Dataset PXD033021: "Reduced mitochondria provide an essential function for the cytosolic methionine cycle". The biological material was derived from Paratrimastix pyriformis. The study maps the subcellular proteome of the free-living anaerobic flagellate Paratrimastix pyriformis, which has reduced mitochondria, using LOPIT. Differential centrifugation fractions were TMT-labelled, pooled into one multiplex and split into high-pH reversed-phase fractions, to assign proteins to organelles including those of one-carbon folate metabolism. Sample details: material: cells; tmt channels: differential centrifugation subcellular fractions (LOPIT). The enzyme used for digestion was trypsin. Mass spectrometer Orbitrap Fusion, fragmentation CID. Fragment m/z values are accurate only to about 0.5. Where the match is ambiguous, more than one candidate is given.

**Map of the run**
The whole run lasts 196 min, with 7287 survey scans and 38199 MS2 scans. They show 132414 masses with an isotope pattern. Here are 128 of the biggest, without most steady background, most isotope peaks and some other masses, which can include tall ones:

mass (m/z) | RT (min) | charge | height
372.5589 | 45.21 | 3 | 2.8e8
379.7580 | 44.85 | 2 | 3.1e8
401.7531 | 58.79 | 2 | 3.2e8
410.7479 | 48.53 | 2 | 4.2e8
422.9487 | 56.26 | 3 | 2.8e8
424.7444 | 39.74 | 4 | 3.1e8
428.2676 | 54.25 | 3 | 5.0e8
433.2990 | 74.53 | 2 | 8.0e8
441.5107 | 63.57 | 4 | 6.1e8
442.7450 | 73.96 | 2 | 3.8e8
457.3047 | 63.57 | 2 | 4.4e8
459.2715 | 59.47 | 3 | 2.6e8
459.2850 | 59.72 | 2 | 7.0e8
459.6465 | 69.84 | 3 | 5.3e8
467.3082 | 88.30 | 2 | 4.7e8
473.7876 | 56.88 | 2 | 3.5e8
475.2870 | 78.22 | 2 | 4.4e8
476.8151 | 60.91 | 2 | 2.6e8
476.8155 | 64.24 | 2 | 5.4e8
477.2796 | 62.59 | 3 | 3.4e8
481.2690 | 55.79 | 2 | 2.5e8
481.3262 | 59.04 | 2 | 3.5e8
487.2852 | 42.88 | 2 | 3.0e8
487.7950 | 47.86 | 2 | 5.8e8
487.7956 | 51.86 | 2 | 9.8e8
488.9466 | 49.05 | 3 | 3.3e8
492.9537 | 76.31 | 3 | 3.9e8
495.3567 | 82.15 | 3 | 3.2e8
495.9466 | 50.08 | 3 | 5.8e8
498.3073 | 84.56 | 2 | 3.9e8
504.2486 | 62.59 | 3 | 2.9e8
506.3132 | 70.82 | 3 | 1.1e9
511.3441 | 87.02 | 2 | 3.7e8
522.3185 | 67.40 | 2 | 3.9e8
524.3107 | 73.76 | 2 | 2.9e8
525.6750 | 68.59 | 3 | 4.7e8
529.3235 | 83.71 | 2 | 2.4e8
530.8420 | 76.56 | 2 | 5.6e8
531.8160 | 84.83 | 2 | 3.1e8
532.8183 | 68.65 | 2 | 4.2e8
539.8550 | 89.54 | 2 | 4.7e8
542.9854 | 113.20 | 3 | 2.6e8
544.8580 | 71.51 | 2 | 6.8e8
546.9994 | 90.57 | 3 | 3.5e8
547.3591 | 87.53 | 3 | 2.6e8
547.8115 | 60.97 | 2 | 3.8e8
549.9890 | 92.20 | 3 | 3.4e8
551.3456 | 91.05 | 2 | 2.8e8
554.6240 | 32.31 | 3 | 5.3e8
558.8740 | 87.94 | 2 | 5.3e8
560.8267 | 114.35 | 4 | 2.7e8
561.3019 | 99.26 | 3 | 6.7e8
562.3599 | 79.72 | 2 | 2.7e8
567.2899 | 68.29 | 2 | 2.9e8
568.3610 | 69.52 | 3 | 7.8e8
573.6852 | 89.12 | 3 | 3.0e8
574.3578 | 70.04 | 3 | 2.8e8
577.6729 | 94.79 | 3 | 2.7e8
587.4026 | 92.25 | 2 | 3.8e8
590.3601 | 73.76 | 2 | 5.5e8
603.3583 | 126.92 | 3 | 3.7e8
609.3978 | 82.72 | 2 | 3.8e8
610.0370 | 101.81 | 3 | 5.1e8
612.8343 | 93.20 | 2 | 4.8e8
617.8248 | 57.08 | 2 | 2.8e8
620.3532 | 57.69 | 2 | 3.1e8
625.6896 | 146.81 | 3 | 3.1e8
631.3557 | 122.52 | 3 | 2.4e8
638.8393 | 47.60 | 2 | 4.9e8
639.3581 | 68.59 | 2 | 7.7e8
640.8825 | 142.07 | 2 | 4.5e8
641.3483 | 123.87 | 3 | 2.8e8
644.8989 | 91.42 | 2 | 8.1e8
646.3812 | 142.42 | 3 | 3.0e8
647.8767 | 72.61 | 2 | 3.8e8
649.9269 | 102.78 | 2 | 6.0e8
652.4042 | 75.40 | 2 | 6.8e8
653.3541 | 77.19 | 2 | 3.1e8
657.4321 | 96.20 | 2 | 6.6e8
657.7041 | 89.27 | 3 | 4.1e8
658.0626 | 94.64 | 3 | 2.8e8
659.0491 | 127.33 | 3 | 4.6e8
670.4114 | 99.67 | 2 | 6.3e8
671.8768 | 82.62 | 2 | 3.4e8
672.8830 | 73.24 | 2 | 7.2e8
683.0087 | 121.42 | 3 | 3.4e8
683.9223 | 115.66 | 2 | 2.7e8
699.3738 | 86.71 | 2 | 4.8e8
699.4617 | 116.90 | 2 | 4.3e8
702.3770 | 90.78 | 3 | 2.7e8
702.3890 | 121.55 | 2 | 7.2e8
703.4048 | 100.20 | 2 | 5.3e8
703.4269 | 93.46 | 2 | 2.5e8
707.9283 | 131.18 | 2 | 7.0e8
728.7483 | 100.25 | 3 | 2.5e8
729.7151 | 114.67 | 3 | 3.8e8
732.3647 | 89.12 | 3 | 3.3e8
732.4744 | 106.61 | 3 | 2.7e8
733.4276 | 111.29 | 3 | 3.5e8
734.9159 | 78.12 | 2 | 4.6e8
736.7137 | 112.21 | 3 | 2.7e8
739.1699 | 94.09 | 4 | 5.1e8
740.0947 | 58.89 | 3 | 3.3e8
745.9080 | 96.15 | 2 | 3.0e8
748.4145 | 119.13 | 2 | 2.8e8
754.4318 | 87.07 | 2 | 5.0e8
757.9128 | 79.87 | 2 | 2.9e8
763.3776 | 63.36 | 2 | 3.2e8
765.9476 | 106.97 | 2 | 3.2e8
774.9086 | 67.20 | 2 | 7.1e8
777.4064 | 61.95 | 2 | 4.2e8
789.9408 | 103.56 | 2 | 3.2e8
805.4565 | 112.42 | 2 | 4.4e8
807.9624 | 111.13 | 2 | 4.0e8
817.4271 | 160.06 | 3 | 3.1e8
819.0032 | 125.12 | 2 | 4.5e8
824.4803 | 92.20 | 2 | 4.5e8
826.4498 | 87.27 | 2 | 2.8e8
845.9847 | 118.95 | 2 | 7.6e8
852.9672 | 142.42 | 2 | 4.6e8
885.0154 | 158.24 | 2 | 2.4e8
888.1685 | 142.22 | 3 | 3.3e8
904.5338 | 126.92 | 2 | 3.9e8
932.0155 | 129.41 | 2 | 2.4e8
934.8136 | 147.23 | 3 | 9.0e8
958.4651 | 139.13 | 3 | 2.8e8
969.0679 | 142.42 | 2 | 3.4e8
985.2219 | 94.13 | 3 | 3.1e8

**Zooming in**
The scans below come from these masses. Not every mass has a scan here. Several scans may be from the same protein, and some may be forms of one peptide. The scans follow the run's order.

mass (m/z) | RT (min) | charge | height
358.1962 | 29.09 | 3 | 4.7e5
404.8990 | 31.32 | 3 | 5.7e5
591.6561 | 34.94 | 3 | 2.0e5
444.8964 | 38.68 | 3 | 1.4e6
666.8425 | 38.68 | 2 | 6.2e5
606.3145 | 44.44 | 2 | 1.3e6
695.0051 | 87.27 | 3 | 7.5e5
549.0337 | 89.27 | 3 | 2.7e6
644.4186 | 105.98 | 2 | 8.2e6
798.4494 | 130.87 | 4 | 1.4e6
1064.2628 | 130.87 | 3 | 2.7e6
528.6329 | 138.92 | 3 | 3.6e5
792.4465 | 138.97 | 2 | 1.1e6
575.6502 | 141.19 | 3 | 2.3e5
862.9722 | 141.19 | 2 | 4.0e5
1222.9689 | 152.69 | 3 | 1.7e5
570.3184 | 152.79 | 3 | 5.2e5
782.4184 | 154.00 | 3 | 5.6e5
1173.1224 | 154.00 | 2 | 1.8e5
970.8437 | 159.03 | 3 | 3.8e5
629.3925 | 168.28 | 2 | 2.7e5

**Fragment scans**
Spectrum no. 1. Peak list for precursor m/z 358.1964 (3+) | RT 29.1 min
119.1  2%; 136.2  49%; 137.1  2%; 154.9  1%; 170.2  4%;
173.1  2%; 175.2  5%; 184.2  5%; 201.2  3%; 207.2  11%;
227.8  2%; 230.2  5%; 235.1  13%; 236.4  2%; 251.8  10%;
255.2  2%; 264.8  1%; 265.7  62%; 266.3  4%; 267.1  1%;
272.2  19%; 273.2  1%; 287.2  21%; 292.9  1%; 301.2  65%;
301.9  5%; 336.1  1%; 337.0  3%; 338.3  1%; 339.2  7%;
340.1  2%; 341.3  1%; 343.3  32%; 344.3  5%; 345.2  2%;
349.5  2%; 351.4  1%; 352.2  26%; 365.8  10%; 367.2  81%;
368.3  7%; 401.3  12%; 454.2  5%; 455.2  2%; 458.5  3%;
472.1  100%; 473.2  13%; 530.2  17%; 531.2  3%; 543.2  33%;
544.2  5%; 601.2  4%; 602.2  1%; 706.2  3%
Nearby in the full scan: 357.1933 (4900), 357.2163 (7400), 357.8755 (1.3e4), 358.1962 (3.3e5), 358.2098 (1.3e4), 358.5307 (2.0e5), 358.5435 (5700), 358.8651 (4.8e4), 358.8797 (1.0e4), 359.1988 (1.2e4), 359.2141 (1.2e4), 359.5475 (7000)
Ion assignments: 175.2 -> y1+, 265.7 -> y4++, 272.2 -> b3++, 301.2 -> y5++, 343.3 -> b1+, 352.2 -> precursor-H2O+++, 365.8 -> y6++, 454.2 -> b2-H2O+, 455.2 -> b2-H2O+ 13C, 472.1 -> b2+, 473.2 -> b2+ 13C, 530.2 -> y4+, 531.2 -> y4+ 13C, 543.2 -> b3+, 544.2 -> b3+ 13C, 601.2 -> y5+, 602.2 -> y5+ 13C
Likeliest peptide: [+229.1629]-LEAM[+15.9949]HAR [more likely than not]

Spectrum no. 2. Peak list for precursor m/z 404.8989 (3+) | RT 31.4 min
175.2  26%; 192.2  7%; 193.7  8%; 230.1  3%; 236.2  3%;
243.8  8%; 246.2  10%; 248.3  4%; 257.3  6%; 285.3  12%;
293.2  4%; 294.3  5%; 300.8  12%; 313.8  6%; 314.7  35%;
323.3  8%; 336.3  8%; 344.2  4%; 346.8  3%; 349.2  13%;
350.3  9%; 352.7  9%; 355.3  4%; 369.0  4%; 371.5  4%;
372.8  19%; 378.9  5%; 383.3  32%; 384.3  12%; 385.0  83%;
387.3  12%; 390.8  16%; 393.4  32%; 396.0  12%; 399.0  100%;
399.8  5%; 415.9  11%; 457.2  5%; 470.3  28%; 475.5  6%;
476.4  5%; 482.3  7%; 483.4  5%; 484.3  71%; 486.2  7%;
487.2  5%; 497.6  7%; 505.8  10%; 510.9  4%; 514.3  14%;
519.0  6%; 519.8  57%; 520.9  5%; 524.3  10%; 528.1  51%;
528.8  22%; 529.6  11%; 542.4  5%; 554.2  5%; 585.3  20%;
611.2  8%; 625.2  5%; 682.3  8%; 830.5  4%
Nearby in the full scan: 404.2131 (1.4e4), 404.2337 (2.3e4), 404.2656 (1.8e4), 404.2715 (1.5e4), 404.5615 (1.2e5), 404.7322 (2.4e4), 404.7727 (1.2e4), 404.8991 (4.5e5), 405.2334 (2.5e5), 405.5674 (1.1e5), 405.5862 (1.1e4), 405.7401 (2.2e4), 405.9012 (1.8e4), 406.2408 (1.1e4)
Ion assignments: 175.2 -> y1+, 192.2 -> y3++, 193.7 -> b1++, 246.2 -> y2+, 293.2 -> y5++, 314.7 -> b3++, 323.3 -> b6+++, 383.3 -> y3+, 384.3 -> y3+ 13C, 399.0 -> precursor-H2O+++, 415.9 -> b5++, 484.3 -> b6++, 514.3 -> y4+, 519.8 -> b7++, 585.3 -> y5+, 830.5 -> b5+
Likeliest peptide: [+229.1629]-RLEAMHAR [almost certain]

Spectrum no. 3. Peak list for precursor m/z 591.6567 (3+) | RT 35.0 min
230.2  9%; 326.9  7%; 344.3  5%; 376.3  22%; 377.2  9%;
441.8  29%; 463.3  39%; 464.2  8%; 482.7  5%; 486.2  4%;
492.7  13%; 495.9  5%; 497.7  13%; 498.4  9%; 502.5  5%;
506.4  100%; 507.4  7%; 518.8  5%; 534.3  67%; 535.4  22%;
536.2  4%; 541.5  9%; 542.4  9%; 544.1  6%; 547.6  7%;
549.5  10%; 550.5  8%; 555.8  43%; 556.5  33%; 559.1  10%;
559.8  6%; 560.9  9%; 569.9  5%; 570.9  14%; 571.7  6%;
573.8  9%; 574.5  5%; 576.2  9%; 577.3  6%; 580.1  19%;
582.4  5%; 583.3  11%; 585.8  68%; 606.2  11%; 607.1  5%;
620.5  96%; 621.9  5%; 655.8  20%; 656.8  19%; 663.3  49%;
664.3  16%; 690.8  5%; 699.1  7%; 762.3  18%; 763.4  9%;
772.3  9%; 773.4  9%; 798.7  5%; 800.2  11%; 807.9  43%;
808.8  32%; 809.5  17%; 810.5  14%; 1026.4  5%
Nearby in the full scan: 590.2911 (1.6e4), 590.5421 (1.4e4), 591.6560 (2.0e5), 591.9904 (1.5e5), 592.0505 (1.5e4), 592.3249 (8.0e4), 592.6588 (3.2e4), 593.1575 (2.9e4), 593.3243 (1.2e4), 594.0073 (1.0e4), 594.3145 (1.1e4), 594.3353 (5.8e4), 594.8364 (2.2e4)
Ion assignments: 326.9 -> b3++, 376.3 -> y1+, 441.8 -> b5++, 463.3 -> y2+, 464.2 -> y2+ 13C, 506.4 -> b6++, 534.3 -> y3+, 535.4 -> y3+ 13C, 555.8 -> b7++, 585.8 -> precursor-H2O+++, 620.5 -> b8++, 655.8 -> b9++, 663.3 -> y4+, 664.3 -> y4+ 13C, 762.3 -> y5+, 763.4 -> y5+ 13C
Likeliest peptide: [+229.1629]-RHETEEVEASK[+229.1629] [almost certain]

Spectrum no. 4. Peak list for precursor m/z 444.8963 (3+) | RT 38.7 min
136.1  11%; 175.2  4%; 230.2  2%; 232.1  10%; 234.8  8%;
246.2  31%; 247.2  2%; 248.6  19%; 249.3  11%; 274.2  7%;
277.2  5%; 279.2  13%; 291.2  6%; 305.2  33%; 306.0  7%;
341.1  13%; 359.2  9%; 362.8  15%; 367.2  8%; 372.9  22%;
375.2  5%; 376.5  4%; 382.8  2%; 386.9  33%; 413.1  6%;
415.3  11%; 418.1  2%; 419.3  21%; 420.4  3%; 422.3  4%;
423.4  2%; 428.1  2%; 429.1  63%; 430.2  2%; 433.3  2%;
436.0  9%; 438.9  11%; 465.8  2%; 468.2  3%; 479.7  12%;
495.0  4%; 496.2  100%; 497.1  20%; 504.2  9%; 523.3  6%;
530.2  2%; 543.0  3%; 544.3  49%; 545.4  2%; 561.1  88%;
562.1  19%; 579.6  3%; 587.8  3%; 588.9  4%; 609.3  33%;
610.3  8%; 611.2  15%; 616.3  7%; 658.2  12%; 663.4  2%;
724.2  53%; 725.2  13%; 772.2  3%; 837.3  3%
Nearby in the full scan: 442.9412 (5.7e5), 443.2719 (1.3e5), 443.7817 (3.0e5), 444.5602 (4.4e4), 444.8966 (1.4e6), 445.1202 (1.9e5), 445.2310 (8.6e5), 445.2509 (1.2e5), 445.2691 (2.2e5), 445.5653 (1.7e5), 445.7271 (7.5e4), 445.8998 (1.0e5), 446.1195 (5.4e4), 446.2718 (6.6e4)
Ion assignments: 136.1 -> immonium Y, 175.2 -> y1+, 246.2 -> y2+, 248.6 -> b2++, 305.2 -> b3++, 359.2 -> b1+, 362.8 -> y6++, 375.2 -> y3+, 386.9 -> b4++, 415.3 -> b5++, 419.3 -> y7++, 438.9 -> precursor-H2O+++, 468.2 -> a2+, 479.7 -> b6++, 496.2 -> b2+, 497.1 -> b2+ 13C, 504.2 -> y4+, 544.3 -> b7++, 561.1 -> y5+, 562.1 -> y5+ 13C, 609.3 -> b3+, 610.3 -> b3+ 13C, 724.2 -> y6+, 725.2 -> y6+ 13C, 837.3 -> y7+
Likeliest peptide: [+229.1629]-EHLYGEEAR [almost certain]

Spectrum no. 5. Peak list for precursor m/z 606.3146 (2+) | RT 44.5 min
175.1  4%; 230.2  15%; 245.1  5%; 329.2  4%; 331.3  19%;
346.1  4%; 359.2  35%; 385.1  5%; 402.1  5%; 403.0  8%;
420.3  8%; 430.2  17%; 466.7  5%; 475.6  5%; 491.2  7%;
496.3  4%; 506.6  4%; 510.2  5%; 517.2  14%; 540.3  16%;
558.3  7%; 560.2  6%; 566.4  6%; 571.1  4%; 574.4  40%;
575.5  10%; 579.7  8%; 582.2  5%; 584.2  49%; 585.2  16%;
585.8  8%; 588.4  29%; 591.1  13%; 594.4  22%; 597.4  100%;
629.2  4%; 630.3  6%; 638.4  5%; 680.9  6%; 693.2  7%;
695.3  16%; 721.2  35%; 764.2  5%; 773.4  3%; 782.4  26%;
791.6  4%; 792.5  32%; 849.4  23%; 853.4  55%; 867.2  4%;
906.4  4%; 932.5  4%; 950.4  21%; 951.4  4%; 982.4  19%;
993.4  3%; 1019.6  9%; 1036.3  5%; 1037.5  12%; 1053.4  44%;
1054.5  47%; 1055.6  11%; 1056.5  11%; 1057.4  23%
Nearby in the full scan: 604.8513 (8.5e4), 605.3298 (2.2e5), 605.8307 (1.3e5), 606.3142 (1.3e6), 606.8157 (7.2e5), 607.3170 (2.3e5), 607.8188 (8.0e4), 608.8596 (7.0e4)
Ion assignments: 175.1 -> y1+, 245.1 -> y2-NH3+, 331.3 -> a1+, 346.1 -> y3-NH3+, 359.2 -> b1+, 420.3 -> y4+, 430.2 -> b2+, 491.2 -> y5+, 517.2 -> b3+, 574.4 -> b4+, 575.5 -> b4+ 13C, 597.4 -> precursor-H2O++, 638.4 -> y6+, 695.3 -> y7+, 721.2 -> b5+, 782.4 -> y8+, 792.5 -> b6+, 849.4 -> b7+, 853.4 -> y9+, 932.5 -> b8-H2O+, 950.4 -> b8+, 951.4 -> b8+ 13C, 1037.5 -> b9+
Likeliest peptide: [+229.1629]-EASGFAGTSR [almost certain]

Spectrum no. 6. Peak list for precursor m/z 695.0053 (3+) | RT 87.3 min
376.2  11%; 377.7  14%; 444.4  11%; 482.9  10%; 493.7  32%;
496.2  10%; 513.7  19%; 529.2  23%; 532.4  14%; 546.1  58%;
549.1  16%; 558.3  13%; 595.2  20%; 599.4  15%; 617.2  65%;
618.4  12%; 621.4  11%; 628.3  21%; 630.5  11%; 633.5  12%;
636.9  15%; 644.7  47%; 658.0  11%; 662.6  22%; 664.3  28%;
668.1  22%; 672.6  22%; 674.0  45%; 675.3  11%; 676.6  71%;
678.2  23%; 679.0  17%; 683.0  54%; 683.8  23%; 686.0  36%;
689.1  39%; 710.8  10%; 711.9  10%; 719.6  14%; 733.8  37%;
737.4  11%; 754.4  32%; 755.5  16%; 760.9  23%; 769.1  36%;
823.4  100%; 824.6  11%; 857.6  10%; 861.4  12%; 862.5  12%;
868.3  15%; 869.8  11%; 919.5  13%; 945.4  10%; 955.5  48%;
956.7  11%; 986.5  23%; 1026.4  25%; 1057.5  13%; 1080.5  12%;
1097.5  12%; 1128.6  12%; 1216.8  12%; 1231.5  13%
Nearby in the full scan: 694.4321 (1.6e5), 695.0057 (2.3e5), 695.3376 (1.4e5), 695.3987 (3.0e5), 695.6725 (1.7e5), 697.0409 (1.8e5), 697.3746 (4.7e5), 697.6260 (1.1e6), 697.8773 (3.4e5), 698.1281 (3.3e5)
Ion assignments: 493.7 -> y13+++ or b6++, 513.7 -> y9++, 529.2 -> y4-NH3+ or b7++, 546.1 -> y4+, 599.4 -> y5-H2O+ or b9-H2O++, 617.2 -> y5+, 618.4 -> y5+ 13C, 676.6 -> b4+, 689.1 -> precursor-H2O+++, 733.8 -> b11++, 754.4 -> y6+, 755.5 -> y6+ 13C, 769.1 -> b12++, 823.4 -> b5+, 824.6 -> b5+ 13C, 868.3 -> y7+, 869.8 -> y15++, 919.5 -> b14++, 955.5 -> y8+, 986.5 -> b6+, 1026.4 -> y9+, 1057.5 -> b7+, 1097.5 -> y10+, 1128.6 -> b8+
Likeliest peptide: [+229.1629]-DYPAFYAASNHAWNAR [almost certain]

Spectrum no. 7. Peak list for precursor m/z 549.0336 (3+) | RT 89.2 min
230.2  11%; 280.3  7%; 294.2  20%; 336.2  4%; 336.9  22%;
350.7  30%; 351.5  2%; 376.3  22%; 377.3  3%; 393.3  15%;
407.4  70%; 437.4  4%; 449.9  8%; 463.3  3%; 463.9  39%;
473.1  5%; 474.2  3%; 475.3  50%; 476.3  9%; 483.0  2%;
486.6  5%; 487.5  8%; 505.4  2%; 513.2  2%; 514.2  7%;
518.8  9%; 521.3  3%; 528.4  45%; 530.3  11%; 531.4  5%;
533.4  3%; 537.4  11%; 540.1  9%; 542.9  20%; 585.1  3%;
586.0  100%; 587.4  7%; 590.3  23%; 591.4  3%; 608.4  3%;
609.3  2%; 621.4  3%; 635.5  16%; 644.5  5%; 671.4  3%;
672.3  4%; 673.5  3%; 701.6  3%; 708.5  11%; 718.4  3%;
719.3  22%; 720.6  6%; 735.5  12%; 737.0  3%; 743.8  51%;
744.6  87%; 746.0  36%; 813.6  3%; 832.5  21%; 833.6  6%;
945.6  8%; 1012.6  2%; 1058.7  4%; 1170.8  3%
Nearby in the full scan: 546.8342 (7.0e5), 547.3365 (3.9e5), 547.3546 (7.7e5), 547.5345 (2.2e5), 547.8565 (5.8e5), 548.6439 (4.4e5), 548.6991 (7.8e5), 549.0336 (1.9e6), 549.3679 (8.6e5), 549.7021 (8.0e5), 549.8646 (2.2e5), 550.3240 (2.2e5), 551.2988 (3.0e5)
Ion assignments: 294.2 -> b1++, 350.7 -> b2++, 376.3 -> y1+, 377.3 -> y1+ 13C, 407.4 -> b3++, 463.9 -> b4++, 475.3 -> y2+, 476.3 -> y2+ 13C, 528.4 -> b5++, 530.3 -> y7++, 542.9 -> precursor-H2O+++, 586.0 -> b6++, 587.4 -> b1+, 590.3 -> y3+, 591.4 -> y3+ 13C, 635.5 -> b7++, 719.3 -> y4+, 813.6 -> b3+, 832.5 -> y5+, 833.6 -> y5+ 13C, 945.6 -> y6+, 1058.7 -> y7+, 1170.8 -> b6+
Likeliest peptide: [+229.1629]-K[+229.1629]ILLEDVK[+229.1629] [almost certain]

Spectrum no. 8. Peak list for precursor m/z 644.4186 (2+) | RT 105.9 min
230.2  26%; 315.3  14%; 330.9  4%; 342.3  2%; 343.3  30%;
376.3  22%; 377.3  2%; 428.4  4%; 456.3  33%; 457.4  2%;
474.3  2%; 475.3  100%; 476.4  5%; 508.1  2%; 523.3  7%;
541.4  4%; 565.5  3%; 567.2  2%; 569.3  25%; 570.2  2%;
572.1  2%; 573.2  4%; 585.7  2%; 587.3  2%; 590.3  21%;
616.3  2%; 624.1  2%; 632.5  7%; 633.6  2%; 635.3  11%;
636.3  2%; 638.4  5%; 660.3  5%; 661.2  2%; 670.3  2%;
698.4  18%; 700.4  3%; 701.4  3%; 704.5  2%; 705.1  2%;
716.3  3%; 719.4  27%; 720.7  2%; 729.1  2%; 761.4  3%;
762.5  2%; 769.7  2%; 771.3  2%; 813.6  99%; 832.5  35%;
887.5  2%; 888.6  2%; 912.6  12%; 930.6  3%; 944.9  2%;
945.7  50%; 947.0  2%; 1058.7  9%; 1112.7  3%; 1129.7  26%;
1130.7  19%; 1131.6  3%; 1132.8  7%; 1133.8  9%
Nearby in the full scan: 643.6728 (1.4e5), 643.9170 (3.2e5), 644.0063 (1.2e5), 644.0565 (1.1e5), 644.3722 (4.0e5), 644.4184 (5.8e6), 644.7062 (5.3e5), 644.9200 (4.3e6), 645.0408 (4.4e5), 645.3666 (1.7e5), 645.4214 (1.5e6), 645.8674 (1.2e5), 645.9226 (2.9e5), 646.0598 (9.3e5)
Compared with scan 7, this peptide measures about 357.26 Da lighter. Recurring here: scan 7's y1+, y2+, y3+, y4+, y5+ and y6+. Moved by the same mass: scan 7's b3+ to 456.3 (b2+ here), b6+ to 813.6 (b5+ here).
Ion assignments: 315.3 -> a1+, 343.3 -> b1+, 376.3 -> y1+, 377.3 -> y1+ 13C, 428.4 -> a2+, 456.3 -> b2+, 475.3 -> y2+, 476.4 -> y2+ 13C, 541.4 -> a3+, 569.3 -> b3+, 570.2 -> b3+ 13C, 590.3 -> y3+, 635.3 -> precursor-H2O++, 698.4 -> b4+, 719.4 -> y4+, 813.6 -> b5+, 832.5 -> y5+, 912.6 -> b6+, 945.7 -> y6+
Likeliest peptide: [+229.1629]-ILLEDVK[+229.1629] [almost certain]

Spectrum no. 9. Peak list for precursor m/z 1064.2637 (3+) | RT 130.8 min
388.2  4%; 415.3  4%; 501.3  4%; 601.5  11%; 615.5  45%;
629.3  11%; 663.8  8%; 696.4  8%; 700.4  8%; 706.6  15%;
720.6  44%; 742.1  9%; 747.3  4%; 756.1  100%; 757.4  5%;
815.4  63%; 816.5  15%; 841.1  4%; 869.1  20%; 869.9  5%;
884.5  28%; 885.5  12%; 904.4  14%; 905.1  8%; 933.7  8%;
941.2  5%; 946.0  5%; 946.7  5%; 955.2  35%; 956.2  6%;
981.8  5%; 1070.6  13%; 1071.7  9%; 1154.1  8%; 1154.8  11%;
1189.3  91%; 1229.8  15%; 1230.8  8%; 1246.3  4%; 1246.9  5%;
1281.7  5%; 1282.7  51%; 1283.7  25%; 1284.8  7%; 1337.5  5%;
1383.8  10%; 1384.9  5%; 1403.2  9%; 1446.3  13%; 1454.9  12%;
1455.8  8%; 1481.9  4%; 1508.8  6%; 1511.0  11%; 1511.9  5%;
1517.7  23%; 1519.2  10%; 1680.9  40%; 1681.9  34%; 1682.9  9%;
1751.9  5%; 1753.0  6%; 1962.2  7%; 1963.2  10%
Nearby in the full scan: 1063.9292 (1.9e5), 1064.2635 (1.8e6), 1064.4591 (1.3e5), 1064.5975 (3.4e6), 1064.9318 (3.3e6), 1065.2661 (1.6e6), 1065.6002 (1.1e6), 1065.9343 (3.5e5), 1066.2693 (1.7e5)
Ion assignments: 388.2 -> b2+, 501.3 -> b3+, 601.5 -> a4+, 615.5 -> b8++, 629.3 -> y5+ or b4+, 663.8 -> b9++, 720.6 -> b10++, 756.1 -> b11++, 815.4 -> b6+, 816.5 -> b6+ 13C, 841.1 -> y16++, 869.1 -> b13++, 884.5 -> y8+, 885.5 -> y8+ 13C, 904.4 -> b14++, 946.0 -> b15-H2O++, 955.2 -> b15++, 1070.6 -> y10+, 1071.7 -> y10+ 13C, 1154.1 -> b19++, 1229.8 -> b8+, 1230.8 -> b8+ 13C, 1282.7 -> y12+, 1283.7 -> y12+ 13C, 1383.8 -> y13+, 1384.9 -> y13+ 13C, 1403.2 -> b24++, 1454.9 -> y14+, 1455.8 -> y14+ 13C, 1508.8 -> b26++, 1511.0 -> b11+, 1511.9 -> b11+ 13C, 1680.9 -> y16+, 1681.9 -> y16+ 13C, 1751.9 -> y17+, 1753.0 -> y17+ 13C, 1962.2 -> y19+, 1963.2 -> y19+ 13C
Likeliest peptide: [+229.1629]-ASLQADGK[+229.1629]PLAPEATPDADALALELVR [almost certain]

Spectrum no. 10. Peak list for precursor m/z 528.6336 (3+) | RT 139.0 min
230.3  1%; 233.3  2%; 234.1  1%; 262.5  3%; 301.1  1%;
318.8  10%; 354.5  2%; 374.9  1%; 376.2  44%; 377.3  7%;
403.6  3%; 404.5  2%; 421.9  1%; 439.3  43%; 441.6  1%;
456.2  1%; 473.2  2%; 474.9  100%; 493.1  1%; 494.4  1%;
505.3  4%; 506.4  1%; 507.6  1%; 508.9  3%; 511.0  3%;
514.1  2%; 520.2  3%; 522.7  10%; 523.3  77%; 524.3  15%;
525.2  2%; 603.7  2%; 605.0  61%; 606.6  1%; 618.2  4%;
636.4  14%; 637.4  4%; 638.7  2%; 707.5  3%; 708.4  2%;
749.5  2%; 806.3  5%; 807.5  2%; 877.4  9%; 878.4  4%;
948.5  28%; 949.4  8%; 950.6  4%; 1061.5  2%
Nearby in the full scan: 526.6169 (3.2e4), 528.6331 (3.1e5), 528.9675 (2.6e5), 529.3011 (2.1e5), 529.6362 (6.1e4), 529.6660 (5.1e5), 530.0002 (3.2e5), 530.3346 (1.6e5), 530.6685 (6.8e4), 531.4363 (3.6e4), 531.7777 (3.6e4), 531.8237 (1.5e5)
Ion assignments: 318.8 -> y3++, 376.2 -> y1+, 377.3 -> y1+ 13C, 403.6 -> b5++, 439.3 -> b6++, 474.9 -> b7++, 505.3 -> y2-H2O+, 506.4 -> y2-H2O+ 13C, 523.3 -> y2+, 524.3 -> y2+ 13C, 605.0 -> b9++, 618.2 -> b3+, 636.4 -> y3+, 637.4 -> y3+ 13C, 707.5 -> y4+, 708.4 -> y4+ 13C, 749.5 -> b4+, 806.3 -> b5+, 877.4 -> b6+, 878.4 -> b6+ 13C, 948.5 -> b7+, 949.4 -> b7+ 13C, 1061.5 -> b8+
Likeliest peptide: [+229.1629]-AWMMGAALFK[+229.1629] [almost certain]

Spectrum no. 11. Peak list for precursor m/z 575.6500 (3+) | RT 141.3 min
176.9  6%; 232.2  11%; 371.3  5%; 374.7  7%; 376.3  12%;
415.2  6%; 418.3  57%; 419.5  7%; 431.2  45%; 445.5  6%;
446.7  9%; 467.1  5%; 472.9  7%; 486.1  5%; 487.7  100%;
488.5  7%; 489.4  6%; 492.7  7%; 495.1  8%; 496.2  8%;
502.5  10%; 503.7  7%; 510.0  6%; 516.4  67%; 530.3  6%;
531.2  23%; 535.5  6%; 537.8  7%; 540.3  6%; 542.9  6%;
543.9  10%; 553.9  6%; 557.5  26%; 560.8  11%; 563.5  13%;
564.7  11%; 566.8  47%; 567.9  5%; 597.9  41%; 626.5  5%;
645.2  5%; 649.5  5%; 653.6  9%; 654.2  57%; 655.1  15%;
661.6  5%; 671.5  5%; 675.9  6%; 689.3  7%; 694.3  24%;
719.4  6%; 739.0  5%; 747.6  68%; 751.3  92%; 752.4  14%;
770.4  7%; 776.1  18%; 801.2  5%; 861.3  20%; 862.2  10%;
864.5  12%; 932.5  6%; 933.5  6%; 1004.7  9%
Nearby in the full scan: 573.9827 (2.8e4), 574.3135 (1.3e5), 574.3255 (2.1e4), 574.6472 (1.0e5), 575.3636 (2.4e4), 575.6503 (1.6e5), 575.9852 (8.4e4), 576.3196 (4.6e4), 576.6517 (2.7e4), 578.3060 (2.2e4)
Ion assignments: 232.2 -> y2+, 376.3 -> y6++, 418.3 -> y3+, 419.5 -> y3+ 13C, 431.2 -> b7++, 487.7 -> b8++, 516.4 -> b9++, 531.2 -> y4+, 563.5 -> b3+, 597.9 -> b10++, 654.2 -> b11++, 694.3 -> y5+, 747.6 -> b12++, 751.3 -> y6+, 752.4 -> y6+ 13C, 776.1 -> b13++, 861.3 -> b7+, 862.2 -> b7+ 13C, 864.5 -> y7+
Likeliest peptide: [+229.1629]-SM[+15.9949]VGAGLLGYLWGR [almost certain]

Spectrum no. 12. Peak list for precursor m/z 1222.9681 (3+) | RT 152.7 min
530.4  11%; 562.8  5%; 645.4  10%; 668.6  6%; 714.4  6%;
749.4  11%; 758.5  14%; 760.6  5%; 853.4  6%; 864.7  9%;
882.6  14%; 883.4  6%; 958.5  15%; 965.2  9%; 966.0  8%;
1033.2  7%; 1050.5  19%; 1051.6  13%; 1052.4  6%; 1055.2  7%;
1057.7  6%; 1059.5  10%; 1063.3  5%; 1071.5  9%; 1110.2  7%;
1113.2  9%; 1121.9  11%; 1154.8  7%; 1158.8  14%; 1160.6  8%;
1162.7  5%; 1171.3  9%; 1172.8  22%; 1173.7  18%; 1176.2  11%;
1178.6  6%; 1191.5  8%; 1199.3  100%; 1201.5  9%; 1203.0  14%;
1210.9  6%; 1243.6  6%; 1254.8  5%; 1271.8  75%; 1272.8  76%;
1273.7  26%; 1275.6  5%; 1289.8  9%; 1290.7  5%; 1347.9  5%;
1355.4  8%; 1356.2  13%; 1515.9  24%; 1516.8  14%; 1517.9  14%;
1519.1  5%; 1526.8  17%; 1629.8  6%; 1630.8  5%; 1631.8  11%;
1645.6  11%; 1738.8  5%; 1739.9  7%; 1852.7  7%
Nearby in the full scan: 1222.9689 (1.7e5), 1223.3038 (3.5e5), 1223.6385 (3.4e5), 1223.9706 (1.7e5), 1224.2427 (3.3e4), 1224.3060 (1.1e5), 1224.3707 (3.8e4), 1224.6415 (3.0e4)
Ion assignments: 530.4 -> b7++, 645.4 -> y13++, 714.4 -> b4+, 758.5 -> y15++, 882.6 -> y8+, 883.4 -> y8+ 13C, 958.5 -> b6+, 965.2 -> y18++, 1050.5 -> y10+, 1051.6 -> y10+ 13C, 1059.5 -> b7+, 1071.5 -> y20++, 1121.9 -> y21++ or y11+, 1154.8 -> b8-H2O+, 1172.8 -> b8+, 1173.7 -> b8+ 13C, 1254.8 -> b9-NH3+, 1271.8 -> b9+, 1272.8 -> y13-NH3+, 1289.8 -> y13+, 1290.7 -> y13+ 13C, 1355.4 -> y26++, 1515.9 -> y15+, 1516.8 -> y15+ 13C, 1526.8 -> b12+, 1629.8 -> y16+, 1630.8 -> y16+ 13C, 1738.8 -> b14+
Likeliest peptide: [+229.1629]-LWANEDTLVPGTPDLWNPEAPAPAPVHGLGFR [highly likely]

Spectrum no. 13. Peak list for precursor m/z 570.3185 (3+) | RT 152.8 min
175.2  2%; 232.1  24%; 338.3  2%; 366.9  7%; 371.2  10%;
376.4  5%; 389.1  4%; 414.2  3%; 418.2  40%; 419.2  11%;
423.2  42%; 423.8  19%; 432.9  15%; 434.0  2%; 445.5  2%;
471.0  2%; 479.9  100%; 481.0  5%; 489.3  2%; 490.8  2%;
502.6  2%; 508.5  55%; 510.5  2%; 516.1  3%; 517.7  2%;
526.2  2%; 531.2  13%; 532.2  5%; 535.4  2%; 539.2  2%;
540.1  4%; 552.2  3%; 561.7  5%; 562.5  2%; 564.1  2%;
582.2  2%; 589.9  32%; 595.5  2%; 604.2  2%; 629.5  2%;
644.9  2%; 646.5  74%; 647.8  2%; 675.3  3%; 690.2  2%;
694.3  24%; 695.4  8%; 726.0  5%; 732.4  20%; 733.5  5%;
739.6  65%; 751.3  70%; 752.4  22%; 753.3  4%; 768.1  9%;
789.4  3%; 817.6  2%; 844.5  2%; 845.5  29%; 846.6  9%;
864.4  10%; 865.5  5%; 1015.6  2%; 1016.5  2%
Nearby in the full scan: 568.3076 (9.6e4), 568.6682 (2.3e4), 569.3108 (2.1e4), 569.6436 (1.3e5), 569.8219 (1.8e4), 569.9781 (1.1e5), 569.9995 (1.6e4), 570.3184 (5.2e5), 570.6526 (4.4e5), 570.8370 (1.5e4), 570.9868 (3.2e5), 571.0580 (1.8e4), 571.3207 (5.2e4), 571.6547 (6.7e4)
Compared with scan 11, this peptide measures about 15.99 Da lighter. Recurring here: scan 11's y2+, y3+, y4+, y5+, y6+, y6++ and y7+. Shifted by that mass, divided by the ion's charge: that scan's b7+ to 845.5, b7++ to 423.2, b8++ to 479.9, b9++ to 508.5, b10++ to 589.9.
Ion assignments: 232.1 -> y2+, 376.4 -> y6++, 414.2 -> b7-H2O++, 418.2 -> y3+, 419.2 -> y3+ 13C, 423.2 -> b7++, 432.9 -> y7++, 479.9 -> b8++, 508.5 -> b9++, 531.2 -> y4+, 532.2 -> y4+ 13C, 589.9 -> b10++, 604.2 -> b4+, 646.5 -> b11++, 675.3 -> b5+, 694.3 -> y5+, 695.4 -> y5+ 13C, 732.4 -> b6+, 733.5 -> b6+ 13C, 739.6 -> b12++, 751.3 -> y6+, 752.4 -> y6+ 13C, 768.1 -> b13++, 845.5 -> b7+, 846.6 -> b7+ 13C, 864.4 -> y7+, 865.5 -> y7+ 13C, 1015.6 -> b9+
Likeliest peptide: [+229.1629]-SMVGAGLLGYLWGR [almost certain]

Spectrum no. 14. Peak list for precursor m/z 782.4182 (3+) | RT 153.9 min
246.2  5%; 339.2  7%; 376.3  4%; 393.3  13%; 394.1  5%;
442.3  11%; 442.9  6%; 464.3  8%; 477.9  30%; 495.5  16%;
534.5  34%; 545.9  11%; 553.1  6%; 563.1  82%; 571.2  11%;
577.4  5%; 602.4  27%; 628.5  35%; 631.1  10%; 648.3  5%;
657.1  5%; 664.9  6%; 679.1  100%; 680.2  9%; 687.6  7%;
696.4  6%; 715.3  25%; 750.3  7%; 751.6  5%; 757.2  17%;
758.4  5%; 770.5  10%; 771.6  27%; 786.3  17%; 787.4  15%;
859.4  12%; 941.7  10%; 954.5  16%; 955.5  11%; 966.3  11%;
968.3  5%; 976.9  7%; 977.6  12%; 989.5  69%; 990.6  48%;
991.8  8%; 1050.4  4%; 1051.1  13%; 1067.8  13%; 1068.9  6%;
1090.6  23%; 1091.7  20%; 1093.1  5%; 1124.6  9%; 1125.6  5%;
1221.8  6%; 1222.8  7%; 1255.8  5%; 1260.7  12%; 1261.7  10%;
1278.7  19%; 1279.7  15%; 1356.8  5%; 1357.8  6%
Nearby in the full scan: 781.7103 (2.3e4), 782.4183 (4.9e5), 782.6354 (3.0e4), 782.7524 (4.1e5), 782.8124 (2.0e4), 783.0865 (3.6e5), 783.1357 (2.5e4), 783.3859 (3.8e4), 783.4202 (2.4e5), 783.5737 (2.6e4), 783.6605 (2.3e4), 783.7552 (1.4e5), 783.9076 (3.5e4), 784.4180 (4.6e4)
Ion assignments: 246.2 -> y2+, 376.3 -> y3-NH3+, 393.3 -> y3+, 442.3 -> b7++, 464.3 -> y4+, 477.9 -> b8++, 495.5 -> y9++, 534.5 -> b9++, 545.9 -> y10++, 563.1 -> b10++, 577.4 -> y5+, 602.4 -> b4+, 628.5 -> b11++, 648.3 -> y6+, 679.1 -> b12++, 696.4 -> y13++, 715.3 -> b5+, 771.6 -> y15-H2O++, 786.3 -> b6+, 941.7 -> b17++, 954.5 -> b8+, 955.5 -> b8+ 13C, 989.5 -> y9+, 990.6 -> y9+ 13C, 1067.8 -> b9+, 1068.9 -> b9+ 13C, 1090.6 -> y10+, 1124.6 -> b10+, 1125.6 -> b10+ 13C, 1255.8 -> b11+, 1260.7 -> y12-H2O+, 1261.7 -> y12-H2O+ 13C, 1278.7 -> y12+, 1279.7 -> y12+ 13C, 1356.8 -> b12+
Likeliest peptide: [+229.1629]-SIGDIAPALGMTPDEALAFAR [almost certain]

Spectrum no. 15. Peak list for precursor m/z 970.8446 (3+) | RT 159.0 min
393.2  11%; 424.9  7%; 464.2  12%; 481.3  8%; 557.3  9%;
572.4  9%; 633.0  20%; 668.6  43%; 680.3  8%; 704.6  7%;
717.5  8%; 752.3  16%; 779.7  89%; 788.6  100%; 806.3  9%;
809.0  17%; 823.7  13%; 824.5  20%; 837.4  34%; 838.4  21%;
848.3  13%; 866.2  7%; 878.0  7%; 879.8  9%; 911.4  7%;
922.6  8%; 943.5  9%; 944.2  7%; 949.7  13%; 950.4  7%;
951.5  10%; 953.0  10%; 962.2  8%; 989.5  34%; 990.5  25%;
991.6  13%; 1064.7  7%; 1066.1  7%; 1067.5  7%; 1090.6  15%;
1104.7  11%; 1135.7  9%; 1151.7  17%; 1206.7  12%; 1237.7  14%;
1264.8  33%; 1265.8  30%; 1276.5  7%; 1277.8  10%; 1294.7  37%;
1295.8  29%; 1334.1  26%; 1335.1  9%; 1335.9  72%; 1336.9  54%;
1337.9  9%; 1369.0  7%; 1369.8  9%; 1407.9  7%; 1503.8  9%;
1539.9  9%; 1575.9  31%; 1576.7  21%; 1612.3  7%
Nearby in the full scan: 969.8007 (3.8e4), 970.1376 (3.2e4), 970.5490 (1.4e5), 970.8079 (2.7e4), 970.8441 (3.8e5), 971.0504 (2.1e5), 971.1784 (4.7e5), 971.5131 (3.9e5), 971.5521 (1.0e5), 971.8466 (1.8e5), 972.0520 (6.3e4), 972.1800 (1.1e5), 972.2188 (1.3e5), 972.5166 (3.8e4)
Relative to scan 14, this peptide measures about 565.28 Da heavier. The peaks in common include that scan's y3+, y4+, y9+ and y10+. Moved by the same mass, divided by the ion's charge: that scan's b11++ to 911.4 (b16++ here).
Ion assignments: 393.2 -> y3+, 464.2 -> y4+, 633.0 -> b10++, 668.6 -> b11++, 680.3 -> b4+, 704.6 -> y13++, 779.7 -> b5+ or y15-H2O++, 788.6 -> y15++, 809.0 -> b14++, 837.4 -> b15++, 911.4 -> b16++, 989.5 -> y9+, 990.5 -> y9+ 13C, 1067.5 -> b19++, 1090.6 -> y10+, 1151.7 -> b9+, 1237.7 -> y11+, 1264.8 -> b10+, 1265.8 -> b10+ 13C, 1294.7 -> y12+, 1295.8 -> y12+ 13C, 1335.9 -> b11+, 1336.9 -> b11+ 13C, 1369.0 -> b25++, 1407.9 -> y13+, 1503.8 -> b13+, 1575.9 -> y15+, 1576.7 -> y15+ 13C
Likeliest peptide: [+229.1629]-SYTVVSIGDIAPALGM[+15.9949]TPDEALAFAR [almost certain]

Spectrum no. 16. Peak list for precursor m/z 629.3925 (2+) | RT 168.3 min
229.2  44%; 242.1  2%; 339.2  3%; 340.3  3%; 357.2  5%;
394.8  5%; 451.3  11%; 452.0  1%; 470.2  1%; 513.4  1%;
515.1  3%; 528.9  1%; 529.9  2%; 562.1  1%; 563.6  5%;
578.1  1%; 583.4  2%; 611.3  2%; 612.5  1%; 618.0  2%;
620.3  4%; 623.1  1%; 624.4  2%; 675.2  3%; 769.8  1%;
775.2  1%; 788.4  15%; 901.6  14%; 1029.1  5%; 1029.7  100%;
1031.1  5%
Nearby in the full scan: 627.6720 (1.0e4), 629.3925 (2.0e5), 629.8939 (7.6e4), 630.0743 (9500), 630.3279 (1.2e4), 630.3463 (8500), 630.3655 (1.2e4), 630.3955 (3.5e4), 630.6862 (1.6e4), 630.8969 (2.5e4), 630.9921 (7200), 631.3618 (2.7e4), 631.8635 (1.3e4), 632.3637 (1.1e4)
Ion assignments: none
Likeliest peptide: no reliable match

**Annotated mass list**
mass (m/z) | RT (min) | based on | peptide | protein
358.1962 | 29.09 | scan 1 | [+229.1629]-LEAM[+15.9949]HAR (uncertain) | Peptide-N-asparagine amidase (A0ABQ8UPM8), if the peptide is right
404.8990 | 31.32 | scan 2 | [+229.1629]-RLEAMHAR | Peptide-N-asparagine amidase (A0ABQ8UPM8)
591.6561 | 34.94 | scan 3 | [+229.1629]-RHETEEVEASK[+229.1629] | Store-operated calcium entry-associated regulatory factor (A0ABQ8UUC9)
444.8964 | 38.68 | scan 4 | [+229.1629]-EHLYGEEAR | Proteasome activator subunit 4 (A0ABQ8UJY1)
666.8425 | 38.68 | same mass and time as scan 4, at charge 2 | [+229.1629]-EHLYGEEAR | Proteasome activator subunit 4 (A0ABQ8UJY1)
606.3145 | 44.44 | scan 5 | [+229.1629]-EASGFAGTSR | Store-operated calcium entry-associated regulatory factor (A0ABQ8UUC9)
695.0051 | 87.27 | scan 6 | [+229.1629]-DYPAFYAASNHAWNAR | COP9 signalosome complex subunit 8 (A0ABQ8UD86)
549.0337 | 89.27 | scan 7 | [+229.1629]-K[+229.1629]ILLEDVK[+229.1629] | Store-operated calcium entry-associated regulatory factor (A0ABQ8UUC9)
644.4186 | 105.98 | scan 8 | [+229.1629]-ILLEDVK[+229.1629] | Store-operated calcium entry-associated regulatory factor (A0ABQ8UUC9)
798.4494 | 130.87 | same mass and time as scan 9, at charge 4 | [+229.1629]-ASLQADGK[+229.1629]PLAPEATPDADALALELVR | Peptide-N-asparagine amidase (A0ABQ8UPM8)
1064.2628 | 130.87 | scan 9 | [+229.1629]-ASLQADGK[+229.1629]PLAPEATPDADALALELVR | Peptide-N-asparagine amidase (A0ABQ8UPM8)
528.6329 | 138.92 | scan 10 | [+229.1629]-AWMMGAALFK[+229.1629] | COP9 signalosome complex subunit 8 (A0ABQ8UD86)
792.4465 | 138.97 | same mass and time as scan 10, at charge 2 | [+229.1629]-AWMMGAALFK[+229.1629] | COP9 signalosome complex subunit 8 (A0ABQ8UD86)
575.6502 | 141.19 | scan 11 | [+229.1629]-SM[+15.9949]VGAGLLGYLWGR | Store-operated calcium entry-associated regulatory factor (A0ABQ8UUC9)
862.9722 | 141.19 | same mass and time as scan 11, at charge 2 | [+229.1629]-SM[+15.9949]VGAGLLGYLWGR | Store-operated calcium entry-associated regulatory factor (A0ABQ8UUC9)
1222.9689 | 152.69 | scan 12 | [+229.1629]-LWANEDTLVPGTPDLWNPEAPAPAPVHGLGFR | Proteasome activator subunit 4 (A0ABQ8UJY1)
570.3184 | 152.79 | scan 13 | [+229.1629]-SMVGAGLLGYLWGR | Store-operated calcium entry-associated regulatory factor (A0ABQ8UUC9)
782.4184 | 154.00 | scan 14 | [+229.1629]-SIGDIAPALGMTPDEALAFAR | COP9 signalosome complex subunit 8 (A0ABQ8UD86)
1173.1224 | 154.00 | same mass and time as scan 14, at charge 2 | [+229.1629]-SIGDIAPALGMTPDEALAFAR | COP9 signalosome complex subunit 8 (A0ABQ8UD86)
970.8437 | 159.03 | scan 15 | [+229.1629]-SYTVVSIGDIAPALGM[+15.9949]TPDEALAFAR | COP9 signalosome complex subunit 8 (A0ABQ8UD86)
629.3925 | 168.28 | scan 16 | unlabelled | -

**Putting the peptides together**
- Scans 2 and 9: 2 peptides of Peptide-N-asparagine amidase (PAPYR_2577, A0ABQ8UPM8). These scans cover residues 40-47 and 204-230 of its 507 residues. Scan 1 may belong here too.
- Scans 3, 5, 7, 8, 11 and 13: 5 peptides of Store-operated calcium entry-associated regulatory factor (PAPYR_746, A0ABQ8UUC9). These scans cover residues 35-42, 144-154, 276-289 and 335-344 of its 345 residues.
- Scans 4 and 12: 2 peptides of Proteasome activator subunit 4 (PAPYR_5487, A0ABQ8UJY1). These scans cover residues 1115-1123 and 1268-1299 of its 1500 residues.
- Scans 6, 10, 14 and 15: 4 peptides of COP9 signalosome complex subunit 8 (PAPYR_8876, A0ABQ8UD86). These scans cover residues 82-91, 93-108 and 131-156 of its 200 residues.